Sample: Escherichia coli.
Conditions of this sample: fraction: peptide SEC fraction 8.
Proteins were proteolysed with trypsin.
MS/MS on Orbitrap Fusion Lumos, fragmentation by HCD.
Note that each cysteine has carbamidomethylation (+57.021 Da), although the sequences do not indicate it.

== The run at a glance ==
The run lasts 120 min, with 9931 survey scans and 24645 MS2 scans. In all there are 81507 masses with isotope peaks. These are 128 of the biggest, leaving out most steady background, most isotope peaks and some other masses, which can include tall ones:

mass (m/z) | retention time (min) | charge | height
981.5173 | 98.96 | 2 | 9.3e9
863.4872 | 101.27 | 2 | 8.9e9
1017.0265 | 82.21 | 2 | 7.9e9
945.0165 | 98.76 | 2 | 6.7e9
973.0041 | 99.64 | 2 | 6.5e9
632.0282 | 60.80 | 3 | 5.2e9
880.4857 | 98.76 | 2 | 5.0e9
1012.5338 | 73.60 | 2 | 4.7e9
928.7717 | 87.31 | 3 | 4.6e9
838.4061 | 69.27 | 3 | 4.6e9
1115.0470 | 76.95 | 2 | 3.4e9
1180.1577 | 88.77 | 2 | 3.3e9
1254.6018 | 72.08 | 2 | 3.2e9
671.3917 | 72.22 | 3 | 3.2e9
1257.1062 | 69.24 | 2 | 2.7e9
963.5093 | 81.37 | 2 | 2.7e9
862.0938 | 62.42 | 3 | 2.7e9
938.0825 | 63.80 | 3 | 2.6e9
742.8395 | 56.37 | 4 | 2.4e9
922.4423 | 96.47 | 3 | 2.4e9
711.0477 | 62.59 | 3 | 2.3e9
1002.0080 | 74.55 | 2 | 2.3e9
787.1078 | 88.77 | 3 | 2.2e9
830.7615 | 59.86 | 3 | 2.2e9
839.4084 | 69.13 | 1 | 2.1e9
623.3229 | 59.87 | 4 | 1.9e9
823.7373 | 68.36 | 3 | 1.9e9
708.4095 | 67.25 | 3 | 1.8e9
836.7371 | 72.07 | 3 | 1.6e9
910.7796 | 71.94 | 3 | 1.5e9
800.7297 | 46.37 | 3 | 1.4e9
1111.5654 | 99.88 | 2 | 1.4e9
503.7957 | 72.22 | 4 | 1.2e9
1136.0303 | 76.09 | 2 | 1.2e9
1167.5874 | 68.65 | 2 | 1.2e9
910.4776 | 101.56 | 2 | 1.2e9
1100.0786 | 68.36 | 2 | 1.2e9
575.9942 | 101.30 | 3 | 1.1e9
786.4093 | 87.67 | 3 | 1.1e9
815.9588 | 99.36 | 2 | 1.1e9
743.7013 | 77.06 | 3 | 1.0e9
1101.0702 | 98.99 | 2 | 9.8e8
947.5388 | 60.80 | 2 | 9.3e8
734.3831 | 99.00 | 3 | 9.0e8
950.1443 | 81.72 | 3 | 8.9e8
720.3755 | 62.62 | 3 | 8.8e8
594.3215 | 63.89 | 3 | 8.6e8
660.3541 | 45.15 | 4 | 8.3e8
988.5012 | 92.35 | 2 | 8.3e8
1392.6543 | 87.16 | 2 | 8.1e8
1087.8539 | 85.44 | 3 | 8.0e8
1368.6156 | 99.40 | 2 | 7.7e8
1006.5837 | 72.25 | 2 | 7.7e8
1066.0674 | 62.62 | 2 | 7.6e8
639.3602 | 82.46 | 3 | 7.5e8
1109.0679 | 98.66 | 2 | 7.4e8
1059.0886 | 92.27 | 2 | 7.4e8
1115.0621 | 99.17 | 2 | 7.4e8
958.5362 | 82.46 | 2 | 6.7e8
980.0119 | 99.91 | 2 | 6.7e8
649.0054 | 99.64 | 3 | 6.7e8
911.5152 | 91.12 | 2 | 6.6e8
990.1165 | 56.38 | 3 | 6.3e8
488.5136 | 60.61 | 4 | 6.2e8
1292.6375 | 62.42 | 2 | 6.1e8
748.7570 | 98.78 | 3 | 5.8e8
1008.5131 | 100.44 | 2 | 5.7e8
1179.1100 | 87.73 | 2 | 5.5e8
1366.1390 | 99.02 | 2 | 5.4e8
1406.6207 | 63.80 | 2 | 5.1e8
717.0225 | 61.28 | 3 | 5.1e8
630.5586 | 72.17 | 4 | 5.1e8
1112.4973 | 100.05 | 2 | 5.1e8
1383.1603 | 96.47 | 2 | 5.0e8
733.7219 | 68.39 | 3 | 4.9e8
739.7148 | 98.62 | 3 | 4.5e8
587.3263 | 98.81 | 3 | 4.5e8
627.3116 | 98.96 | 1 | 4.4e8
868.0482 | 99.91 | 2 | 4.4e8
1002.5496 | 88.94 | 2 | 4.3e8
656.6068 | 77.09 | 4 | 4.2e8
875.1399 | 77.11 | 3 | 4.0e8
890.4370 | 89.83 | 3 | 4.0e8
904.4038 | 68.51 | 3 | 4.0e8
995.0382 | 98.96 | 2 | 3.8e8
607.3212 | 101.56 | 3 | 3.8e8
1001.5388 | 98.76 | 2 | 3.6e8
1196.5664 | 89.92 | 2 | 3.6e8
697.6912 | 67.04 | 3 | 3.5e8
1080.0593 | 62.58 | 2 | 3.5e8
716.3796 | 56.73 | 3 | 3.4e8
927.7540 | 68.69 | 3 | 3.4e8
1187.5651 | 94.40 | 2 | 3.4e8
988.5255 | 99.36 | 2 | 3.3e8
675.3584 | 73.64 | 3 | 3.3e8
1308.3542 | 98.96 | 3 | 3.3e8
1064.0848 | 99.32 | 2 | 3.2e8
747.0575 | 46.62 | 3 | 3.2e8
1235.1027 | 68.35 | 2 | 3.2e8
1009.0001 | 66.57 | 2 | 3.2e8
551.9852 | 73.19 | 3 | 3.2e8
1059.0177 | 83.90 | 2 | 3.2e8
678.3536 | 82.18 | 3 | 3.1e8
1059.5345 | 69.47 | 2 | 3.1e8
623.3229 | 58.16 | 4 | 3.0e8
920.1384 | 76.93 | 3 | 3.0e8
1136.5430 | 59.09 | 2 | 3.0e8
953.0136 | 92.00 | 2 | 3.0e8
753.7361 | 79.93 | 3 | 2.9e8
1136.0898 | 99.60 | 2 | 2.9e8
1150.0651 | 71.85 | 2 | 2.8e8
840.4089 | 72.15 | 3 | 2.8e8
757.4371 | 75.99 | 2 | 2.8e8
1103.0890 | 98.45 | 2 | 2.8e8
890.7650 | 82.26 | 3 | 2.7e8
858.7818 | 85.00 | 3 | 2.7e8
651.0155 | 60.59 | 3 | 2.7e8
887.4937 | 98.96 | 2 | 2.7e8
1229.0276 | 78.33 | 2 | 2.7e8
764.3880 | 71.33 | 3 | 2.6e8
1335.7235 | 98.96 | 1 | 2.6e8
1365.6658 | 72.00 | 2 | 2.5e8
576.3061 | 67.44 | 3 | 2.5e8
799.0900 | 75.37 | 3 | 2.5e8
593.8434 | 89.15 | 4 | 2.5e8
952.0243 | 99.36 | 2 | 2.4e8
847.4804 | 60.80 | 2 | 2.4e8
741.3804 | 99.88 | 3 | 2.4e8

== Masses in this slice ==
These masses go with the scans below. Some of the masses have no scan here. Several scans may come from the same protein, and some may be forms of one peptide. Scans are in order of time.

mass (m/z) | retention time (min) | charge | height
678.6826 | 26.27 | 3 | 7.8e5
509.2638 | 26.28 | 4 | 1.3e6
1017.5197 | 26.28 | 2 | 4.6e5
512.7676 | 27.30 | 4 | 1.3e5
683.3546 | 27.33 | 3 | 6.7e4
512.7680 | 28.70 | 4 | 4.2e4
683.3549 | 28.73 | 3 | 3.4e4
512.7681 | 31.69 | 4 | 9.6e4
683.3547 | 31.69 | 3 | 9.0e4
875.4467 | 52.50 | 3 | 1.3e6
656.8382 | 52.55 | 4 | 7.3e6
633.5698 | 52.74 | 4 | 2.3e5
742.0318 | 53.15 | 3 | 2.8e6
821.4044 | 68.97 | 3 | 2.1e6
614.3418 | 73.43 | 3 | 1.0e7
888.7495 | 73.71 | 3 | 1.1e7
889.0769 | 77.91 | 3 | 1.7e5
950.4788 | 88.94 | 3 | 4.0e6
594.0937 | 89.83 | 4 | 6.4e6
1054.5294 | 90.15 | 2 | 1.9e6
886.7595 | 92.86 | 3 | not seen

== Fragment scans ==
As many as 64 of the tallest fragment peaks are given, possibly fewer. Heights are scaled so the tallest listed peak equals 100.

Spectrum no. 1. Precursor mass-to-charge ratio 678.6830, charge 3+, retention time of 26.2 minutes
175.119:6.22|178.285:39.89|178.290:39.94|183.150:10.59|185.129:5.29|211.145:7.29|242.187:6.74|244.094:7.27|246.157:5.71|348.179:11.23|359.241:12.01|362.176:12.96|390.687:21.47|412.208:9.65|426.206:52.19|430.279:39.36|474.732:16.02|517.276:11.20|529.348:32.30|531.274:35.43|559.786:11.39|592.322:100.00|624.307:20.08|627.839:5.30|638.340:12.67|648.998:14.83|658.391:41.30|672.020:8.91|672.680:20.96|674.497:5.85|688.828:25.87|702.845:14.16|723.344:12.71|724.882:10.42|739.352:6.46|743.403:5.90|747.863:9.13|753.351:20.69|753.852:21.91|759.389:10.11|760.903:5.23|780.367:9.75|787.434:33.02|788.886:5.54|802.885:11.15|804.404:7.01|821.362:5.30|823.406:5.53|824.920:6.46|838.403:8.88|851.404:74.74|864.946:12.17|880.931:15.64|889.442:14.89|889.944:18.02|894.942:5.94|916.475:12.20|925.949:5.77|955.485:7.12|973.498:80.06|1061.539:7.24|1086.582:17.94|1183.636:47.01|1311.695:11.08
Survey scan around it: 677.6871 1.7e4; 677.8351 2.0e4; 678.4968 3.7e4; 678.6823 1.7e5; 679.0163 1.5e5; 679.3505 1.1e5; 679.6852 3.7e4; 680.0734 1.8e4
Best hit: AGKEEAHGAPLGEEEVALAR (almost certain)
Assigned peaks: y1 175.119, internal PL-CO 183.150, internal AL 185.129, internal PL 211.145, y2 246.157, y3 359.241, b7(2+) 362.176, b8(2+) 390.687, b9(2+) 426.206, y4 430.279, b10(2+) 474.732, y5 529.348, b11(2+) 531.274, b12(2+) 559.786, y11(2+) 592.322, b13(2+) 624.307, y12(2+) 627.839, y6 658.391, precursor-H2O(3+) 672.680, b14(2+) 688.828, b7 723.344, y14(2+) 724.882, b15(2+) 753.351, b15(2+) isotope 753.852, b8 780.367, y7 787.434, b16(2+) 802.885, a9 823.406, y16(2+) 824.920, b17(2+) 838.403, b9 851.404, y17-NH3(2+) 880.931, y17(2+) 889.442, y17(2+) isotope 889.944, b18(2+) 894.942, y8 916.475, y9-H2O 955.485, y9 973.498, b11 1061.539, y10 1086.582, y11 1183.636, y13 1311.695

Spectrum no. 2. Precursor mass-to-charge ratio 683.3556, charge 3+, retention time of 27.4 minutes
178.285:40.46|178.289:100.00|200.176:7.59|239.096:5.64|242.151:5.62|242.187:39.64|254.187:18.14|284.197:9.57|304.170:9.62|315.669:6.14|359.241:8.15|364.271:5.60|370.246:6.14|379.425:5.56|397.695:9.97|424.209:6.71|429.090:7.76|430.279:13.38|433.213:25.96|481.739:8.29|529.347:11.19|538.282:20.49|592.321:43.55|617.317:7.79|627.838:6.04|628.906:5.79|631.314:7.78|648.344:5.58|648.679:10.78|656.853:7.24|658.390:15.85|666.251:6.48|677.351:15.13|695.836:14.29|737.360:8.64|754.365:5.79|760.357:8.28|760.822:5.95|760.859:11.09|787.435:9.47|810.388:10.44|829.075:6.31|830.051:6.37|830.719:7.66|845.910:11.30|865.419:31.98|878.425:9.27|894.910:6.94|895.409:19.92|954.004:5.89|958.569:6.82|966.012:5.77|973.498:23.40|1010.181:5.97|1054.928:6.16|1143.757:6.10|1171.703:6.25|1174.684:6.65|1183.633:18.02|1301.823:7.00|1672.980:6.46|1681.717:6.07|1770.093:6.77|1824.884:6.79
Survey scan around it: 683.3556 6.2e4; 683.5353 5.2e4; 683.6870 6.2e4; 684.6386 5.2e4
Best hit: AGKE[Methyl]EAHGAPLGEEEVALAR (about even) / AGKEE[Methyl]AHGAPLGEEEVALAR (about even) / AGK[Methyl]EEAHGAPLGEEEVALAR (less likely)
The doubt is over which residue is modified.
Assigned peaks (best match): internal VAL 284.197, y3 359.241, b8(2+) 397.695, b9-H2O(2+) 424.209, y4 430.279, b9(2+) 433.213, b10(2+) 481.739, y5 529.347, b11(2+) 538.282, y11(2+) 592.321, y12(2+) 627.838, b13(2+) 631.314, y6 658.390, precursor-H2O(3+) 677.351, b14(2+) 695.836, b7 737.360, b15(2+) 760.357, b15(2+) isotope 760.859, y7 787.435, b9 865.419, y9 973.498, y11 1183.633

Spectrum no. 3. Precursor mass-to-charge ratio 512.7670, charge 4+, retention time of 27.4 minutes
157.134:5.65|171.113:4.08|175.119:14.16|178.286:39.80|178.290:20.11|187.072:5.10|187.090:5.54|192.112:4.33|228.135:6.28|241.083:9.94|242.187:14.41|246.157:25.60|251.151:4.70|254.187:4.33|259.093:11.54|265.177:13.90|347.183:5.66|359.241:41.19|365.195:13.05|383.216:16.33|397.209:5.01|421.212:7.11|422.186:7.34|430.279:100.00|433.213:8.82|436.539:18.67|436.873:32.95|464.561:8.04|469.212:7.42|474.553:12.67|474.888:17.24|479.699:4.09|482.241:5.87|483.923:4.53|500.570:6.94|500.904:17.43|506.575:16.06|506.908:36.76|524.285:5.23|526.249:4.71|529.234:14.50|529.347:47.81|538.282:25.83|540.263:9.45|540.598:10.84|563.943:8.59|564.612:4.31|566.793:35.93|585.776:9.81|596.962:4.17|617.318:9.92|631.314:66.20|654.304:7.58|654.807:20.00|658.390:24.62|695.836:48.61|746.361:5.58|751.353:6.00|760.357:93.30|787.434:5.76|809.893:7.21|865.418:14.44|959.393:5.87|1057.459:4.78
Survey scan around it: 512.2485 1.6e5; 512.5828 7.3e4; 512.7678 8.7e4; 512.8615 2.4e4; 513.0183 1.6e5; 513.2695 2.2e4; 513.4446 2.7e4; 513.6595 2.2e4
Best hit: AGKE[Methyl]EAHGAPLGEEEVALAR (about even) / AGKEE[Methyl]AHGAPLGEEEVALAR (about even) / AGK[Methyl]EEAHGAPLGEEEVALAR (less likely)
The doubt is over which residue is modified.
Assigned peaks (best match): internal LG 171.113, y1 175.119, internal GE 187.072, internal EE-H2O 241.083, y2 246.157, internal EE 259.093, y5(2+) 265.177, y3 359.241, internal PLGE 397.209, b13(3+) 421.212, y4 430.279, b9(2+) 433.213, internal PLGEE 526.249, y5 529.347, b11(2+) 538.282, b16(3+) 540.263, b16(3+) isotope 540.598, b17(3+) 563.943, b12(2+) 566.793, b13(2+) 631.314, y6 658.390, b14(2+) 695.836, b15-H2O(2+) 751.353, b15(2+) 760.357, y7 787.434, b16(2+) 809.893, b9 865.418

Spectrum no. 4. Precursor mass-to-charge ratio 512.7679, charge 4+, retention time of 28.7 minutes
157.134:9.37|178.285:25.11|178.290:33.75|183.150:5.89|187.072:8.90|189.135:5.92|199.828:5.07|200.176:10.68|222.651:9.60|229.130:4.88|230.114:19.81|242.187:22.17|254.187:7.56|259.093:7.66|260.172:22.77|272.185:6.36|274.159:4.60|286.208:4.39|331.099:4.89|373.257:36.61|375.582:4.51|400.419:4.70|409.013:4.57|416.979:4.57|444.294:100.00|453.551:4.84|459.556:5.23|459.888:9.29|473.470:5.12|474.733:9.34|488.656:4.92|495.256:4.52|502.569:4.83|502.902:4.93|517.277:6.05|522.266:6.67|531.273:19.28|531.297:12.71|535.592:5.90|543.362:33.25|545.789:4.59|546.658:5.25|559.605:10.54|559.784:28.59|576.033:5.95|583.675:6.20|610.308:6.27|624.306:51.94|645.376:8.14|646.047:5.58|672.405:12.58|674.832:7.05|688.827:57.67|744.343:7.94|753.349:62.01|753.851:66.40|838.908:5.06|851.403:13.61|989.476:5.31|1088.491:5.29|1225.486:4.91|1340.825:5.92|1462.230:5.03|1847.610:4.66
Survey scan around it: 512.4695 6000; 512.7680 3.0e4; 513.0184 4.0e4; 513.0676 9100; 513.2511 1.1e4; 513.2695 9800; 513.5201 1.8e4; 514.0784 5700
Relative to scan 1, this peptide measures about 14.02 Da heavier. The peaks in common include scan 1's b9, b10(2+), b11(2+), b12(2+), b13(2+), b14(2+) and b15(2+). Shifted by that mass: scan 1's y1 to 189.135, y2 to 260.172, y3 to 373.257, y4 to 444.294, y5 to 543.362.
Best hit: AGKEEAHGAPLGEEEVALAR[Methyl] (highly likely)
Assigned peaks: internal GE 187.072, y1 189.135, y4(2+) 222.651, internal EE 259.093, y2 260.172, y5(2+) 272.185, y3 373.257, y4 444.294, b14(3+) 459.556, b10(2+) 474.733, b15(3+) 502.569, b15(3+) isotope 502.902, b11-H2O(2+) 522.266, b11(2+) 531.273, b16(3+) 535.592, y5 543.362, b12(2+) 559.784, b13(2+) 624.306, y6 672.405, b14(2+) 688.827, b15-H2O(2+) 744.343, b15(2+) 753.349, b15(2+) isotope 753.851, b9 851.403

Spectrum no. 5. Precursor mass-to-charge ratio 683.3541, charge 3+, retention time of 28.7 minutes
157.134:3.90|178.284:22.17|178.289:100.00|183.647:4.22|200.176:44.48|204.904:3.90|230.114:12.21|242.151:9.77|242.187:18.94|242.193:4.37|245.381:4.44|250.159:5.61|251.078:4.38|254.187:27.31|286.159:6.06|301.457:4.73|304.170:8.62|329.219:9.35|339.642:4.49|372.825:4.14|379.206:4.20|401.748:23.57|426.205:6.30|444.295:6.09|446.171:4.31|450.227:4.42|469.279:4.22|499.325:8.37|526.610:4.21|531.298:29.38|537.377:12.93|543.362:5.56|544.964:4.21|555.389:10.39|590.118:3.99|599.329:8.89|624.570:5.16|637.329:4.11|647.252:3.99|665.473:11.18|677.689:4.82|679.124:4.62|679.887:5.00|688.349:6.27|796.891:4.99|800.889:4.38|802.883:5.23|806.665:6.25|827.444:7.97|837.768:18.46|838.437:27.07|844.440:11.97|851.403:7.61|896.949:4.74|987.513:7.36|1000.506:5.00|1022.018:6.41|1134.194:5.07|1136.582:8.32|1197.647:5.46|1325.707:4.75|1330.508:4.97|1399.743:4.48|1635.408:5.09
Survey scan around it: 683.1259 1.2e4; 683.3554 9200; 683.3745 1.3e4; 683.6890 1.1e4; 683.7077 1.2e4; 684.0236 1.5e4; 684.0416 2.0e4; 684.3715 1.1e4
Best hit: AGKEEAHGAPLGEEEVALAR[Methyl] (less likely)
Assigned peaks: b9(2+) 426.205, y4 444.295, y5 543.362, y11(2+) 599.329, b16(2+) 802.883, b9 851.403, y9 987.513, y11 1197.647, y13 1325.707

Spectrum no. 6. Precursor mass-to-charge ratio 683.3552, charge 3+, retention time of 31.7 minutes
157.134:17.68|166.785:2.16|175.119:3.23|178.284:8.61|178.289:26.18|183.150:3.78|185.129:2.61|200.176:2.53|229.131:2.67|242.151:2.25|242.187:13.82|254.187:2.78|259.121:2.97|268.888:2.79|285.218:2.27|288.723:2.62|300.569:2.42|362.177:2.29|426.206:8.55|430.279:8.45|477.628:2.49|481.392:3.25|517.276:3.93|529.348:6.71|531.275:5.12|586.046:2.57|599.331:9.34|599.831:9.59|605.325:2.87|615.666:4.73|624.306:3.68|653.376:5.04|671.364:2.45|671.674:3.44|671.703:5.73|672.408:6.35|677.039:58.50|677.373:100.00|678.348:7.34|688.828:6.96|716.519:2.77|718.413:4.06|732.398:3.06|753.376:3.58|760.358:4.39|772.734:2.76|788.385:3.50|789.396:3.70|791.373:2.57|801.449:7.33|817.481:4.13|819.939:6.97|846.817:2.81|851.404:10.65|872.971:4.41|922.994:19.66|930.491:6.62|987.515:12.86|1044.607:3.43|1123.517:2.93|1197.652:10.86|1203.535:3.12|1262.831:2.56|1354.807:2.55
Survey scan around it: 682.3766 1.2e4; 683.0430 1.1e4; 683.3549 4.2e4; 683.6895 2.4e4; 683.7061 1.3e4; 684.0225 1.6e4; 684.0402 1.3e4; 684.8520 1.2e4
Best hit: AGKEEAHGAPLGEEE[Methyl]VALAR (about even)
Assigned peaks: y1 175.119, y2-NH3 229.131, b7(2+) 362.177, b9(2+) 426.206, y4 430.279, y5 529.348, b11(2+) 531.275, y11(2+) 599.331, y11(2+) isotope 599.831, b13(2+) 624.306, y6 672.408, b14(2+) 688.828, b15(2+) 760.358, y7 801.449, b9 851.404, y8 930.491, y9 987.515, y11 1197.652

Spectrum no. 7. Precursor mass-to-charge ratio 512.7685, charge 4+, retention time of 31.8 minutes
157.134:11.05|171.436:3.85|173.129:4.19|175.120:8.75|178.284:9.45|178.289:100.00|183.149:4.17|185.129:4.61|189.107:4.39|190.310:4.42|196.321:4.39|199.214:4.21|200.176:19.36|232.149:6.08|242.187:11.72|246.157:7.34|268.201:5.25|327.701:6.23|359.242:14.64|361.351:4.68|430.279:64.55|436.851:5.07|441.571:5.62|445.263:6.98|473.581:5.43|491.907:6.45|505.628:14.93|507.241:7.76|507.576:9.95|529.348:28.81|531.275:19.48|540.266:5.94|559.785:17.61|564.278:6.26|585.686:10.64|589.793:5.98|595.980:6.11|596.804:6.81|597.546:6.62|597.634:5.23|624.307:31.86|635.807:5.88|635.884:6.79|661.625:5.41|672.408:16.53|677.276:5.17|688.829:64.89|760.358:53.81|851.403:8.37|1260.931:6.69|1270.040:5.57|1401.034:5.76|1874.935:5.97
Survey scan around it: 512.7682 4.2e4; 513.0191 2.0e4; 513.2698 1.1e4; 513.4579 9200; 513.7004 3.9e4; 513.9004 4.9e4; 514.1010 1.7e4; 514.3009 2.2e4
Same precursor as scan 4, but 3 min later. A modification may sit on another residue here, which would move the fragments between the two sites. The peaks in common include that scan's b9, b11(2+), b12(2+), b13(2+), b14(2+) and y6.
Best hit: AGKEEAHGAPLGEEE[Methyl]VALAR (highly likely)
Assigned peaks: internal AL-CO 157.134, y1 175.120, internal AL 185.129, y2 246.157, y6-H2O(2+) 327.701, y3 359.242, y4 430.279, b15(3+) 507.241, b15(3+) isotope 507.576, y5 529.348, b11(2+) 531.275, b16(3+) 540.266, b12(2+) 559.785, b13(2+) 624.307, y6 672.408, b14(2+) 688.829, b15(2+) 760.358, b9 851.403

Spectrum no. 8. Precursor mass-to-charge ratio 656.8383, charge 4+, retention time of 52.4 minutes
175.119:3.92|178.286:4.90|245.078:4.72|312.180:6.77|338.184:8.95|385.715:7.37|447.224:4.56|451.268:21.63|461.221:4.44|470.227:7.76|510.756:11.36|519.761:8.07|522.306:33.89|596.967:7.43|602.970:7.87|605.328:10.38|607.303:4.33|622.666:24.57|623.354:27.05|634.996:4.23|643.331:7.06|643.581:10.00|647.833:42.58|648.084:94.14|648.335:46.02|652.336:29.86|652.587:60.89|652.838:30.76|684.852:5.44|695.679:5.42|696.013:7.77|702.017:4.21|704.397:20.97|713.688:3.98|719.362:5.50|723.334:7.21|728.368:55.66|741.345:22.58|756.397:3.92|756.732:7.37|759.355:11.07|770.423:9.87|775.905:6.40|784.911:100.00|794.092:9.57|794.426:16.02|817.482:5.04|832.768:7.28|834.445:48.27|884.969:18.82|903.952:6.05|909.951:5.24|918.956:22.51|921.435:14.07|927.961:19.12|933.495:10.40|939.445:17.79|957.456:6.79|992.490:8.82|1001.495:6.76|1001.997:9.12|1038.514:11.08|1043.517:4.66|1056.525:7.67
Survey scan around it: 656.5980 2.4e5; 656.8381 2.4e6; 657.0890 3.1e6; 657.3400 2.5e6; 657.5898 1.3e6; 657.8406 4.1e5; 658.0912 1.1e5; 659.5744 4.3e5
Best hit: EDLDKGTPTVISRPESEFTAIYR (almost certain)
Assigned peaks: y1 175.119, b2 245.078, y5(2+) 312.180, y2 338.184, y6(2+) 385.715, y3 451.268, b9-H2O(2+) 470.227, b10-H2O(2+) 519.761, y4 522.306, y16(3+) 622.666, y5 623.354, precursor-H2O(4+) 652.336, precursor-NH3(4+) 652.587, precursor-NH3(4+) isotope 652.838, y11(2+) 684.852, y12-H2O(2+) 719.362, y12(2+) 728.368, b7-H2O 741.345, y20(3+) 756.397, y20(3+) isotope 756.732, b7 759.355, y6 770.423, y13-H2O(2+) 775.905, y13(2+) 784.911, y21(3+) 794.092, y21(3+) isotope 794.426, y14(2+) 834.445, y15(2+) 884.969, b17-H2O(2+) 918.956, b17(2+) 927.961, y16(2+) 933.495, b9-H2O 939.445, b9 957.456, b18-H2O(2+) 992.490, b18(2+) 1001.495, b18(2+) isotope 1001.997, b10-H2O 1038.514, b19-NH3(2+) 1043.517, b10 1056.525

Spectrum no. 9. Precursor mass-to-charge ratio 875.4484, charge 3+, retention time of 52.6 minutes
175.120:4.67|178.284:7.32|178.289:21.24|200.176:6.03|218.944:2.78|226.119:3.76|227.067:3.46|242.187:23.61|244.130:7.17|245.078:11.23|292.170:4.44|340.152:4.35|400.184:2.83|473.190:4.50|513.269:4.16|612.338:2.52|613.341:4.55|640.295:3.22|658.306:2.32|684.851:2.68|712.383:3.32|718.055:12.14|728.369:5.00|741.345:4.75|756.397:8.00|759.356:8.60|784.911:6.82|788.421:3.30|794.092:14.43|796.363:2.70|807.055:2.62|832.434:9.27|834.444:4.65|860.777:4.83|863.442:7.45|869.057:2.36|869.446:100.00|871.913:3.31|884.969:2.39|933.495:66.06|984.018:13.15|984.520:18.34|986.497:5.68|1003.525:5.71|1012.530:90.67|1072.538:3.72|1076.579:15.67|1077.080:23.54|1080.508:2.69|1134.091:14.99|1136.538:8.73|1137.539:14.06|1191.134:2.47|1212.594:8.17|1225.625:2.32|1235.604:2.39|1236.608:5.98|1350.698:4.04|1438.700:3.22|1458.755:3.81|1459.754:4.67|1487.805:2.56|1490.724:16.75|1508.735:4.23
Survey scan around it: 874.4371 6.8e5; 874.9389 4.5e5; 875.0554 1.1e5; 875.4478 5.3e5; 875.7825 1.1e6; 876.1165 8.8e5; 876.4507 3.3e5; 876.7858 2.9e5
Same neutral mass as scan 8, in a different charge state and at about the same time. Shared peaks include scan 8's y11(2+), y12(2+), y13(2+), y14(2+), y15(2+), y16(2+), y20(3+) and y21(3+).
Best hit: EDLDKGTPTVISRPESEFTAIYR (almost certain)
Assigned peaks: y1 175.120, b2-H2O 227.067, internal DK 244.130, b2 245.078, b3-H2O 340.152, b4 473.190, b6-H2O 640.295, b6 658.306, y11(2+) 684.851, y12(2+) 728.369, b7-H2O 741.345, y20(3+) 756.397, b7 759.356, y13(2+) 784.911, y21(3+) 794.092, y22(3+) 832.434, y14(2+) 834.444, b16(2+) 863.442, precursor-H2O(3+) 869.446, y15(2+) 884.969, y16(2+) 933.495, y17(2+) 984.018, y17(2+) isotope 984.520, y8 986.497, y18-H2O(2+) 1003.525, y18(2+) 1012.530, y19(2+) 1076.579, y19(2+) isotope 1077.080, y20(2+) 1134.091, y10 1212.594, y12-NH3 1438.700

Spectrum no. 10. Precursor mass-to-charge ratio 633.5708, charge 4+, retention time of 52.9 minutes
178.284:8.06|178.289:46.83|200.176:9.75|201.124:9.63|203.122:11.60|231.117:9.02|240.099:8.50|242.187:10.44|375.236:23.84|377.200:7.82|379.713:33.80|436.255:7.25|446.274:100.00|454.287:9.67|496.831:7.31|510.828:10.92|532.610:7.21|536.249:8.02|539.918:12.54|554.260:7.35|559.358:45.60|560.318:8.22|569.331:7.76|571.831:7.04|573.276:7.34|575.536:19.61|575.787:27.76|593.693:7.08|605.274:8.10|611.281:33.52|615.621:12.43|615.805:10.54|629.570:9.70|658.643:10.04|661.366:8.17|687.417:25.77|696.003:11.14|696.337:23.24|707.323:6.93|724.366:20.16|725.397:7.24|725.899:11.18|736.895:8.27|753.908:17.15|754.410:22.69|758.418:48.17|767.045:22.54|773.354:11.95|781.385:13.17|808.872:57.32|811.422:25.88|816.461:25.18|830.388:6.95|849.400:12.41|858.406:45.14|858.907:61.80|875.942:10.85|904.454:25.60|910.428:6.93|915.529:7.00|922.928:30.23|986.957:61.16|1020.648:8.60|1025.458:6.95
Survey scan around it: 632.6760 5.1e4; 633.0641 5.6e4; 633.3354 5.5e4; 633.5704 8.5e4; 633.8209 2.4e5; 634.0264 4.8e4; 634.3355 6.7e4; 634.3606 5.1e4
Best hit: THDSIGLGEDGPTHQAVEQLASLR (almost certain)
Assigned peaks: internal SI 201.124, y3 375.236, y4 446.274, b5-H2O 536.249, b5 554.260, y5 559.358, b6 611.281, b18(3+) 615.621, y6 687.417, b20(3+) 696.003, b20(3+) isotope 696.337, b7 724.366, y13(2+) 725.397, y13(2+) isotope 725.899, y14(2+) 753.908, y14(2+) isotope 754.410, b15(2+) 773.354, b8 781.385, b16(2+) 808.872, y15(2+) 811.422, y7 816.461, b17-H2O(2+) 849.400, b17(2+) 858.406, b17(2+) isotope 858.907, y16(2+) 875.942, y17(2+) 904.454, b9 910.428, y8 915.529, b18(2+) 922.928, b19(2+) 986.957, b10 1025.458

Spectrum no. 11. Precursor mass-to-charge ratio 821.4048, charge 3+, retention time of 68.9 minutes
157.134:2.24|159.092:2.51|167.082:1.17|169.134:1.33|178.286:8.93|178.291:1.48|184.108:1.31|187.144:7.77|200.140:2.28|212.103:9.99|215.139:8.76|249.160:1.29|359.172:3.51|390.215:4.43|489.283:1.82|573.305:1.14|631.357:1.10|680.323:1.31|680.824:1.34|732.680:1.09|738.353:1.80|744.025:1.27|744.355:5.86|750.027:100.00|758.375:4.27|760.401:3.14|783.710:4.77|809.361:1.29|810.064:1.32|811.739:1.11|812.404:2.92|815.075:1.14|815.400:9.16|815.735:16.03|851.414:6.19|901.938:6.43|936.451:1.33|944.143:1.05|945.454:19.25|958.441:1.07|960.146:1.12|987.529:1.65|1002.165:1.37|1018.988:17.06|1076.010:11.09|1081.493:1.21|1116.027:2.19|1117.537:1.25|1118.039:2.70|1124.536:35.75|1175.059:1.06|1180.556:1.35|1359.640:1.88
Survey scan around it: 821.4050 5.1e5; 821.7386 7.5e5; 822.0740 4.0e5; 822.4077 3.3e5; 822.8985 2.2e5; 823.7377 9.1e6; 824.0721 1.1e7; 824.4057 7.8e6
Best hit: LTPNFSTWRPCDQVEAAVGWK (almost certain)
Assigned peaks: imm. W 159.092, internal PN-CO 184.108, a2 187.144, internal PN 212.103, b2 215.139, internal PNF 359.172, y3 390.215, y4 489.283, b5 573.305, y6 631.357, y12(2+) 680.323, b11(2+) 680.824, b7-NH3 744.355, y19(3+) 750.027, y13(2+) 758.375, y7 760.401, y20(3+) 783.710, precursor-H2O(3+) 815.400, precursor-NH3(3+) 815.735, y14(2+) 851.414, y15(2+) 901.938, y16-H2O(2+) 936.451, y16(2+) 945.454, y9 987.529, y17(2+) 1018.988, y18(2+) 1076.010, y19-NH3(2+) 1116.027, y19(2+) 1124.536, y20(2+) 1175.059, y12 1359.640

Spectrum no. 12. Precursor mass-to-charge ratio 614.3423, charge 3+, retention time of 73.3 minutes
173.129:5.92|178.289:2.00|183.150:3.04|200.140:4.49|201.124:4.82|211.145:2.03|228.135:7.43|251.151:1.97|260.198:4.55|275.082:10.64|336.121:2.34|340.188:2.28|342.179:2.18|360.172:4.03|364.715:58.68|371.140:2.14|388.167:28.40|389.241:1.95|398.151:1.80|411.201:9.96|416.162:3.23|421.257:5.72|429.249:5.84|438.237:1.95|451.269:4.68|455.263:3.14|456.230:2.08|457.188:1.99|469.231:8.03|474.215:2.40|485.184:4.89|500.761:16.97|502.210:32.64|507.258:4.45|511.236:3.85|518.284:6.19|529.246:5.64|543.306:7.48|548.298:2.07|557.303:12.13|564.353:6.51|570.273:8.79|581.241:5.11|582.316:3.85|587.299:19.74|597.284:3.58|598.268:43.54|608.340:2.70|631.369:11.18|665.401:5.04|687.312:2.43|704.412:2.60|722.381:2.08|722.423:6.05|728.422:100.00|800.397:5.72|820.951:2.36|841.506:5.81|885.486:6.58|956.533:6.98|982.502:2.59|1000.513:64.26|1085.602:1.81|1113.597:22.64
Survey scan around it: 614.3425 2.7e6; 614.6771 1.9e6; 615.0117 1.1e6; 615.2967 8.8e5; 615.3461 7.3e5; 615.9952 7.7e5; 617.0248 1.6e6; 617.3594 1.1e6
Best hit: SLLHLTGYDLPLEELK (almost certain)
Assigned peaks: a2 173.129, internal LP-CO 183.150, b2 201.124, internal LP 211.145, internal LH 251.151, y2 260.198, internal GYD 336.121, internal PLE 340.188, y6(2+) 364.715, y3 389.241, y7(2+) 421.257, b4 451.269, internal PLEE 469.231, b9(2+) 500.761, y4 518.284, b10-H2O(2+) 548.298, b10(2+) 557.303, b5 564.353, internal PLEEL 582.316, precursor-H2O(3+) 608.340, y5 631.369, b6 665.401, b7-H2O 704.412, b7 722.423, y6 728.422, y14(2+) 820.951, y7 841.506, b8 885.486, y8 956.533, b9-H2O 982.502, b9 1000.513, a10 1085.602, b10 1113.597

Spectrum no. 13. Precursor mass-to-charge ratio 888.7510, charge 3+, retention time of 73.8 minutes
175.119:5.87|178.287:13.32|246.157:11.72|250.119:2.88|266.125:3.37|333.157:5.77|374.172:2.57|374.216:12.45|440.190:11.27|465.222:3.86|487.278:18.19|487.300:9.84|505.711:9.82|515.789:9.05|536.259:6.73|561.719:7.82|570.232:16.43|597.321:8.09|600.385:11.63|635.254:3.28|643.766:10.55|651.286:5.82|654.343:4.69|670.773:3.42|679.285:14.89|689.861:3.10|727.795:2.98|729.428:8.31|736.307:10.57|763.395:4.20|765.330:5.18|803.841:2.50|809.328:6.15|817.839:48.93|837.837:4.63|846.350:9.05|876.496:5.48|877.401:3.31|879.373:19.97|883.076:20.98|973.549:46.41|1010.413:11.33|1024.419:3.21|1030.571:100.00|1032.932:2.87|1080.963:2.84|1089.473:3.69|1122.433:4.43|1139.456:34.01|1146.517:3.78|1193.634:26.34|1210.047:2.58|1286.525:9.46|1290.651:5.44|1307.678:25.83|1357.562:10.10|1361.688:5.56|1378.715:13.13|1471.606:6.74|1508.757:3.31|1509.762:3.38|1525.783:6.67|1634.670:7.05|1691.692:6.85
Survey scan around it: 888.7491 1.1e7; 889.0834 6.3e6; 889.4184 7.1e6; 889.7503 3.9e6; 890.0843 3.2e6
Best hit: HQQAADNNMEFANYGPFELLQAR (almost certain)
Assigned peaks: y1 175.119, y2 246.157, b2 266.125, internal FAN 333.157, internal PFE 374.172, y3 374.216, b8(2+) 440.190, b4 465.222, y8(2+) 487.278, y4 487.300, b9(2+) 505.711, y9(2+) 515.789, b5 536.259, b10-NH3(2+) 561.719, b10(2+) 570.232, y10(2+) 597.321, y5 600.385, b11-NH3(2+) 635.254, b11(2+) 643.766, b6 651.286, y11(2+) 654.343, b12-NH3(2+) 670.773, b12(2+) 679.285, y12(2+) 689.861, b13-NH3(2+) 727.795, y6 729.428, b13(2+) 736.307, y13(2+) 763.395, b7 765.330, b14-NH3(2+) 809.328, b14(2+) 817.839, b15-NH3(2+) 837.837, b15(2+) 846.350, y7 876.496, b8 879.373, precursor-NH3(3+) 883.076, y8 973.549, b9 1010.413, b18-NH3(2+) 1024.419, y9 1030.571, b18(2+) 1032.932, b19-NH3(2+) 1080.963, b19(2+) 1089.473, b10-NH3 1122.433, b10 1139.456, y10 1193.634, b21(2+) 1210.047, b11 1286.525, y11-NH3 1290.651, y11 1307.678, b12 1357.562, y12-NH3 1361.688, y12 1378.715, b13 1471.606, y13-NH3 1508.757, y13-NH3 isotope 1509.762, y13 1525.783, b14 1634.670, b15 1691.692

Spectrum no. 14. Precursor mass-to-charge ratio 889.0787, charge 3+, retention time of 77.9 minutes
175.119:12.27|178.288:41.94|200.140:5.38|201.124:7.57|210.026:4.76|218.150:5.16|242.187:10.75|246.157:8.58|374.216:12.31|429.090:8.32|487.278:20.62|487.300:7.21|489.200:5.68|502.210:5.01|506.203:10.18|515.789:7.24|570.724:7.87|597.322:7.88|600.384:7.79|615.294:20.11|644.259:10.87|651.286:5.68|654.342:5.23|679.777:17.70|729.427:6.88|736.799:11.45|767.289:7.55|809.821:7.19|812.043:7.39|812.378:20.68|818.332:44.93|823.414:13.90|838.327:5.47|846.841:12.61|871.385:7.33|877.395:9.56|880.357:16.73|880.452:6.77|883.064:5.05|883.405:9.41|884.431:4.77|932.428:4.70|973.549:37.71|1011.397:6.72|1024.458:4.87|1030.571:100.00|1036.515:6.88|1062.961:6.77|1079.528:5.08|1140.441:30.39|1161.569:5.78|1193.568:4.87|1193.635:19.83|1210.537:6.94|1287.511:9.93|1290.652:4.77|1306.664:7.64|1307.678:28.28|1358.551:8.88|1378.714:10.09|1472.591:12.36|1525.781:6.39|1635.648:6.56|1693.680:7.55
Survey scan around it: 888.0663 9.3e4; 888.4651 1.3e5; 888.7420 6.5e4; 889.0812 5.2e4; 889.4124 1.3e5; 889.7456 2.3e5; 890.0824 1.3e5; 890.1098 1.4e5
Relative to scan 13, this peptide measures about 0.98 Da heavier. The peaks in common include that scan's y9, y9(2+), y10, y10(2+), y11, y11(2+), y12 and y13. Moved by the same mass, divided by the ion's charge: that scan's b8 to 880.357, b9 to 1011.397, b9(2+) to 506.203, b10 to 1140.441, b10(2+) to 570.724.
Best hit: HQQAADNN[Deamidated]MEFANYGPFELLQAR (about even) / HQQAADN[Deamidated]NMEFANYGPFELLQAR (about even)
The doubt is over which residue is modified.
Assigned peaks (best match): y1 175.119, y2 246.157, y3 374.216, y8(2+) 487.278, y4 487.300, b9(2+) 506.203, y9(2+) 515.789, b10(2+) 570.724, y10(2+) 597.322, y5 600.384, b11(2+) 644.259, b6 651.286, y11(2+) 654.342, b12(2+) 679.777, y6 729.427, b13(2+) 736.799, b14-NH3(2+) 809.821, b14(2+) 818.332, b15-NH3(2+) 838.327, b15(2+) 846.841, b8 880.357, precursor-NH3(3+) 883.405, y15-H2O(2+) 884.431, y8 973.549, b9 1011.397, y9 1030.571, b10 1140.441, y10 1193.635, b21(2+) 1210.537, b11 1287.511, y11-NH3 1290.652, y11 1307.678, b12 1358.551, y12 1378.714, b13 1472.591, y13 1525.781, b14 1635.648

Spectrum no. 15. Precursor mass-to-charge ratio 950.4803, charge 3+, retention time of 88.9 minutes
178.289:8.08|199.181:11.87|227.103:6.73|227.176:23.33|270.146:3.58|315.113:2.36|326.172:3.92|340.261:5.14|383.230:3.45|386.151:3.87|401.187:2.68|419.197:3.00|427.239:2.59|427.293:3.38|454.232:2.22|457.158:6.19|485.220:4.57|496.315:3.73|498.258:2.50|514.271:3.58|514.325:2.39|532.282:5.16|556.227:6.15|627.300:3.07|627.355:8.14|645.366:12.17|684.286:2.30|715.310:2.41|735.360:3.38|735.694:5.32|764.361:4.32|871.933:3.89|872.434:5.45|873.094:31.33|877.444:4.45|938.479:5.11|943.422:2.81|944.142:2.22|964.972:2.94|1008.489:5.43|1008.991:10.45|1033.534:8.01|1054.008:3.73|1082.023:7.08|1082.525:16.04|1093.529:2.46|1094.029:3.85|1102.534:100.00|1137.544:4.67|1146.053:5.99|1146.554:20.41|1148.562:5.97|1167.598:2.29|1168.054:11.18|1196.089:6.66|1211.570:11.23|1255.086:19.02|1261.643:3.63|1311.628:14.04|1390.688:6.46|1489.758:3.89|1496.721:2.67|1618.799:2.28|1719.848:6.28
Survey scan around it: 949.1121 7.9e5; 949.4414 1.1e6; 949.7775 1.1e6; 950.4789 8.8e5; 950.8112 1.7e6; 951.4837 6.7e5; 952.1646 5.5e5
Best hit: unknown
Part of the spectrum fits: ILLSSMPGCAVTEVEIDGVLHEYSTK, charge 3, m/z 950.15; its peaks: b2 227.176, b3 340.261, b4 427.293, y4 498.258, b5 514.325, y5 627.300, b6 645.366, y6 764.361, y7 877.444, y9 1033.534, y10 1148.562, y11 1261.643, y12 1390.688, y13 1489.758, y14 1618.799, y15 1719.848

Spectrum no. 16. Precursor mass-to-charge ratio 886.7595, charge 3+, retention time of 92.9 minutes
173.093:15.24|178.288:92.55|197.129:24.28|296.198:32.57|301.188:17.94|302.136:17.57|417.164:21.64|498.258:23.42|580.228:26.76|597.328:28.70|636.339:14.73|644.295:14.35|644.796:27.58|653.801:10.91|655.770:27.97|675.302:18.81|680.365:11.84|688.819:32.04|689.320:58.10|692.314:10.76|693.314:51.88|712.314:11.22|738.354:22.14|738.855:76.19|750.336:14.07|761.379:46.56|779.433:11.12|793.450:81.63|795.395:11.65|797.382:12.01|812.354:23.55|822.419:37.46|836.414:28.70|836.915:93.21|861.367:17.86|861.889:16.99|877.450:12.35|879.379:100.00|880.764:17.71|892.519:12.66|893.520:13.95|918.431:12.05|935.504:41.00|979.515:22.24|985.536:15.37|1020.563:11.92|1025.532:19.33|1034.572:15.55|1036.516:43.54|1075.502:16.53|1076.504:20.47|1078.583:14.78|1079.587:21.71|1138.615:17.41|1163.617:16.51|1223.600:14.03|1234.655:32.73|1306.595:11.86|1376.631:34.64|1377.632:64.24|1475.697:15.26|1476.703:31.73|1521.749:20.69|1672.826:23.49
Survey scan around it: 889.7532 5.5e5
Best hit: ANSGHPGAPMGM[Oxidation]ADIAEVLWNDFLK with an M+1 precursor (about even) / ANSGHPGAPM[Oxidation]GMADIAEVLWNDFLK with an M+1 precursor (less likely)
The doubt is over which residue is modified.
Assigned peaks (best match): b7-H2O(2+) 302.136, y5 636.339, b14(2+) 655.770, b8 692.314, b8 isotope 693.314, b15(2+) 712.314, b17(2+) 812.354, y6 822.419, b18(2+) 861.889, b19(2+) 918.431, y7 935.504, y8 1034.572, y9 1163.617, y10 1234.655

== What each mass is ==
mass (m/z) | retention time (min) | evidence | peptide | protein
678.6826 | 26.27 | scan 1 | AGKEEAHGAPLGEEEVALAR | tktB
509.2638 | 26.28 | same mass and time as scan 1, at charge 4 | AGKEEAHGAPLGEEEVALAR | tktB
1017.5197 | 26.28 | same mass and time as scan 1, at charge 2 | AGKEEAHGAPLGEEEVALAR | tktB
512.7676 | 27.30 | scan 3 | AGKE[Methyl]EAHGAPLGEEEVALAR (site uncertain) | tktB
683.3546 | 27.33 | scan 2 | AGKE[Methyl]EAHGAPLGEEEVALAR (site uncertain) | tktB
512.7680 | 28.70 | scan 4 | AGKEEAHGAPLGEEEVALAR[Methyl] | tktB
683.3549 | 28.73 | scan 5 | AGKEEAHGAPLGEEEVALAR[Methyl] (only a guess) | tktB, if the peptide is right
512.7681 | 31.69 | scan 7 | AGKEEAHGAPLGEEE[Methyl]VALAR | tktB
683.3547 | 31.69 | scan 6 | AGKEEAHGAPLGEEE[Methyl]VALAR (only a guess) | tktB, if the peptide is right
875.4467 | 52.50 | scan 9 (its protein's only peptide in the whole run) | EDLDKGTPTVISRPESEFTAIYR | mrp (rests on one peptide)
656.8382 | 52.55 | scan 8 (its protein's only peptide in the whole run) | EDLDKGTPTVISRPESEFTAIYR | mrp (rests on one peptide)
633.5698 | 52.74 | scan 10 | THDSIGLGEDGPTHQAVEQLASLR | tktB
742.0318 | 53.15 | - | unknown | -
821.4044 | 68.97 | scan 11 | LTPNFSTWRPCDQVEAAVGWK | tktB
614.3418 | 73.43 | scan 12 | SLLHLTGYDLPLEELK | tktB
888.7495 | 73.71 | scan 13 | HQQAADNNMEFANYGPFELLQAR | exuR
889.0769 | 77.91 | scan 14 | HQQAADNN[Deamidated]MEFANYGPFELLQAR (site uncertain) | exuR
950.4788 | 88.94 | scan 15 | unknown | -
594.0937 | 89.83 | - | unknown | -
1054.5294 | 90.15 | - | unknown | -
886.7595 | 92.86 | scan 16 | ANSGHPGAPMGM[Oxidation]ADIAEVLWNDFLK with an M+1 precursor (site uncertain) | tktB

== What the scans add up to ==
- Scans 1, 2, 3, 4, 7, 10, 11, 12 and 16: 5 peptides of Transketolase 2 (tktB, P33570). These scans cover residues 21-45, 72-87, 254-273 and 459-503 of its 667 residues. Scans 5 and 6 may belong here too.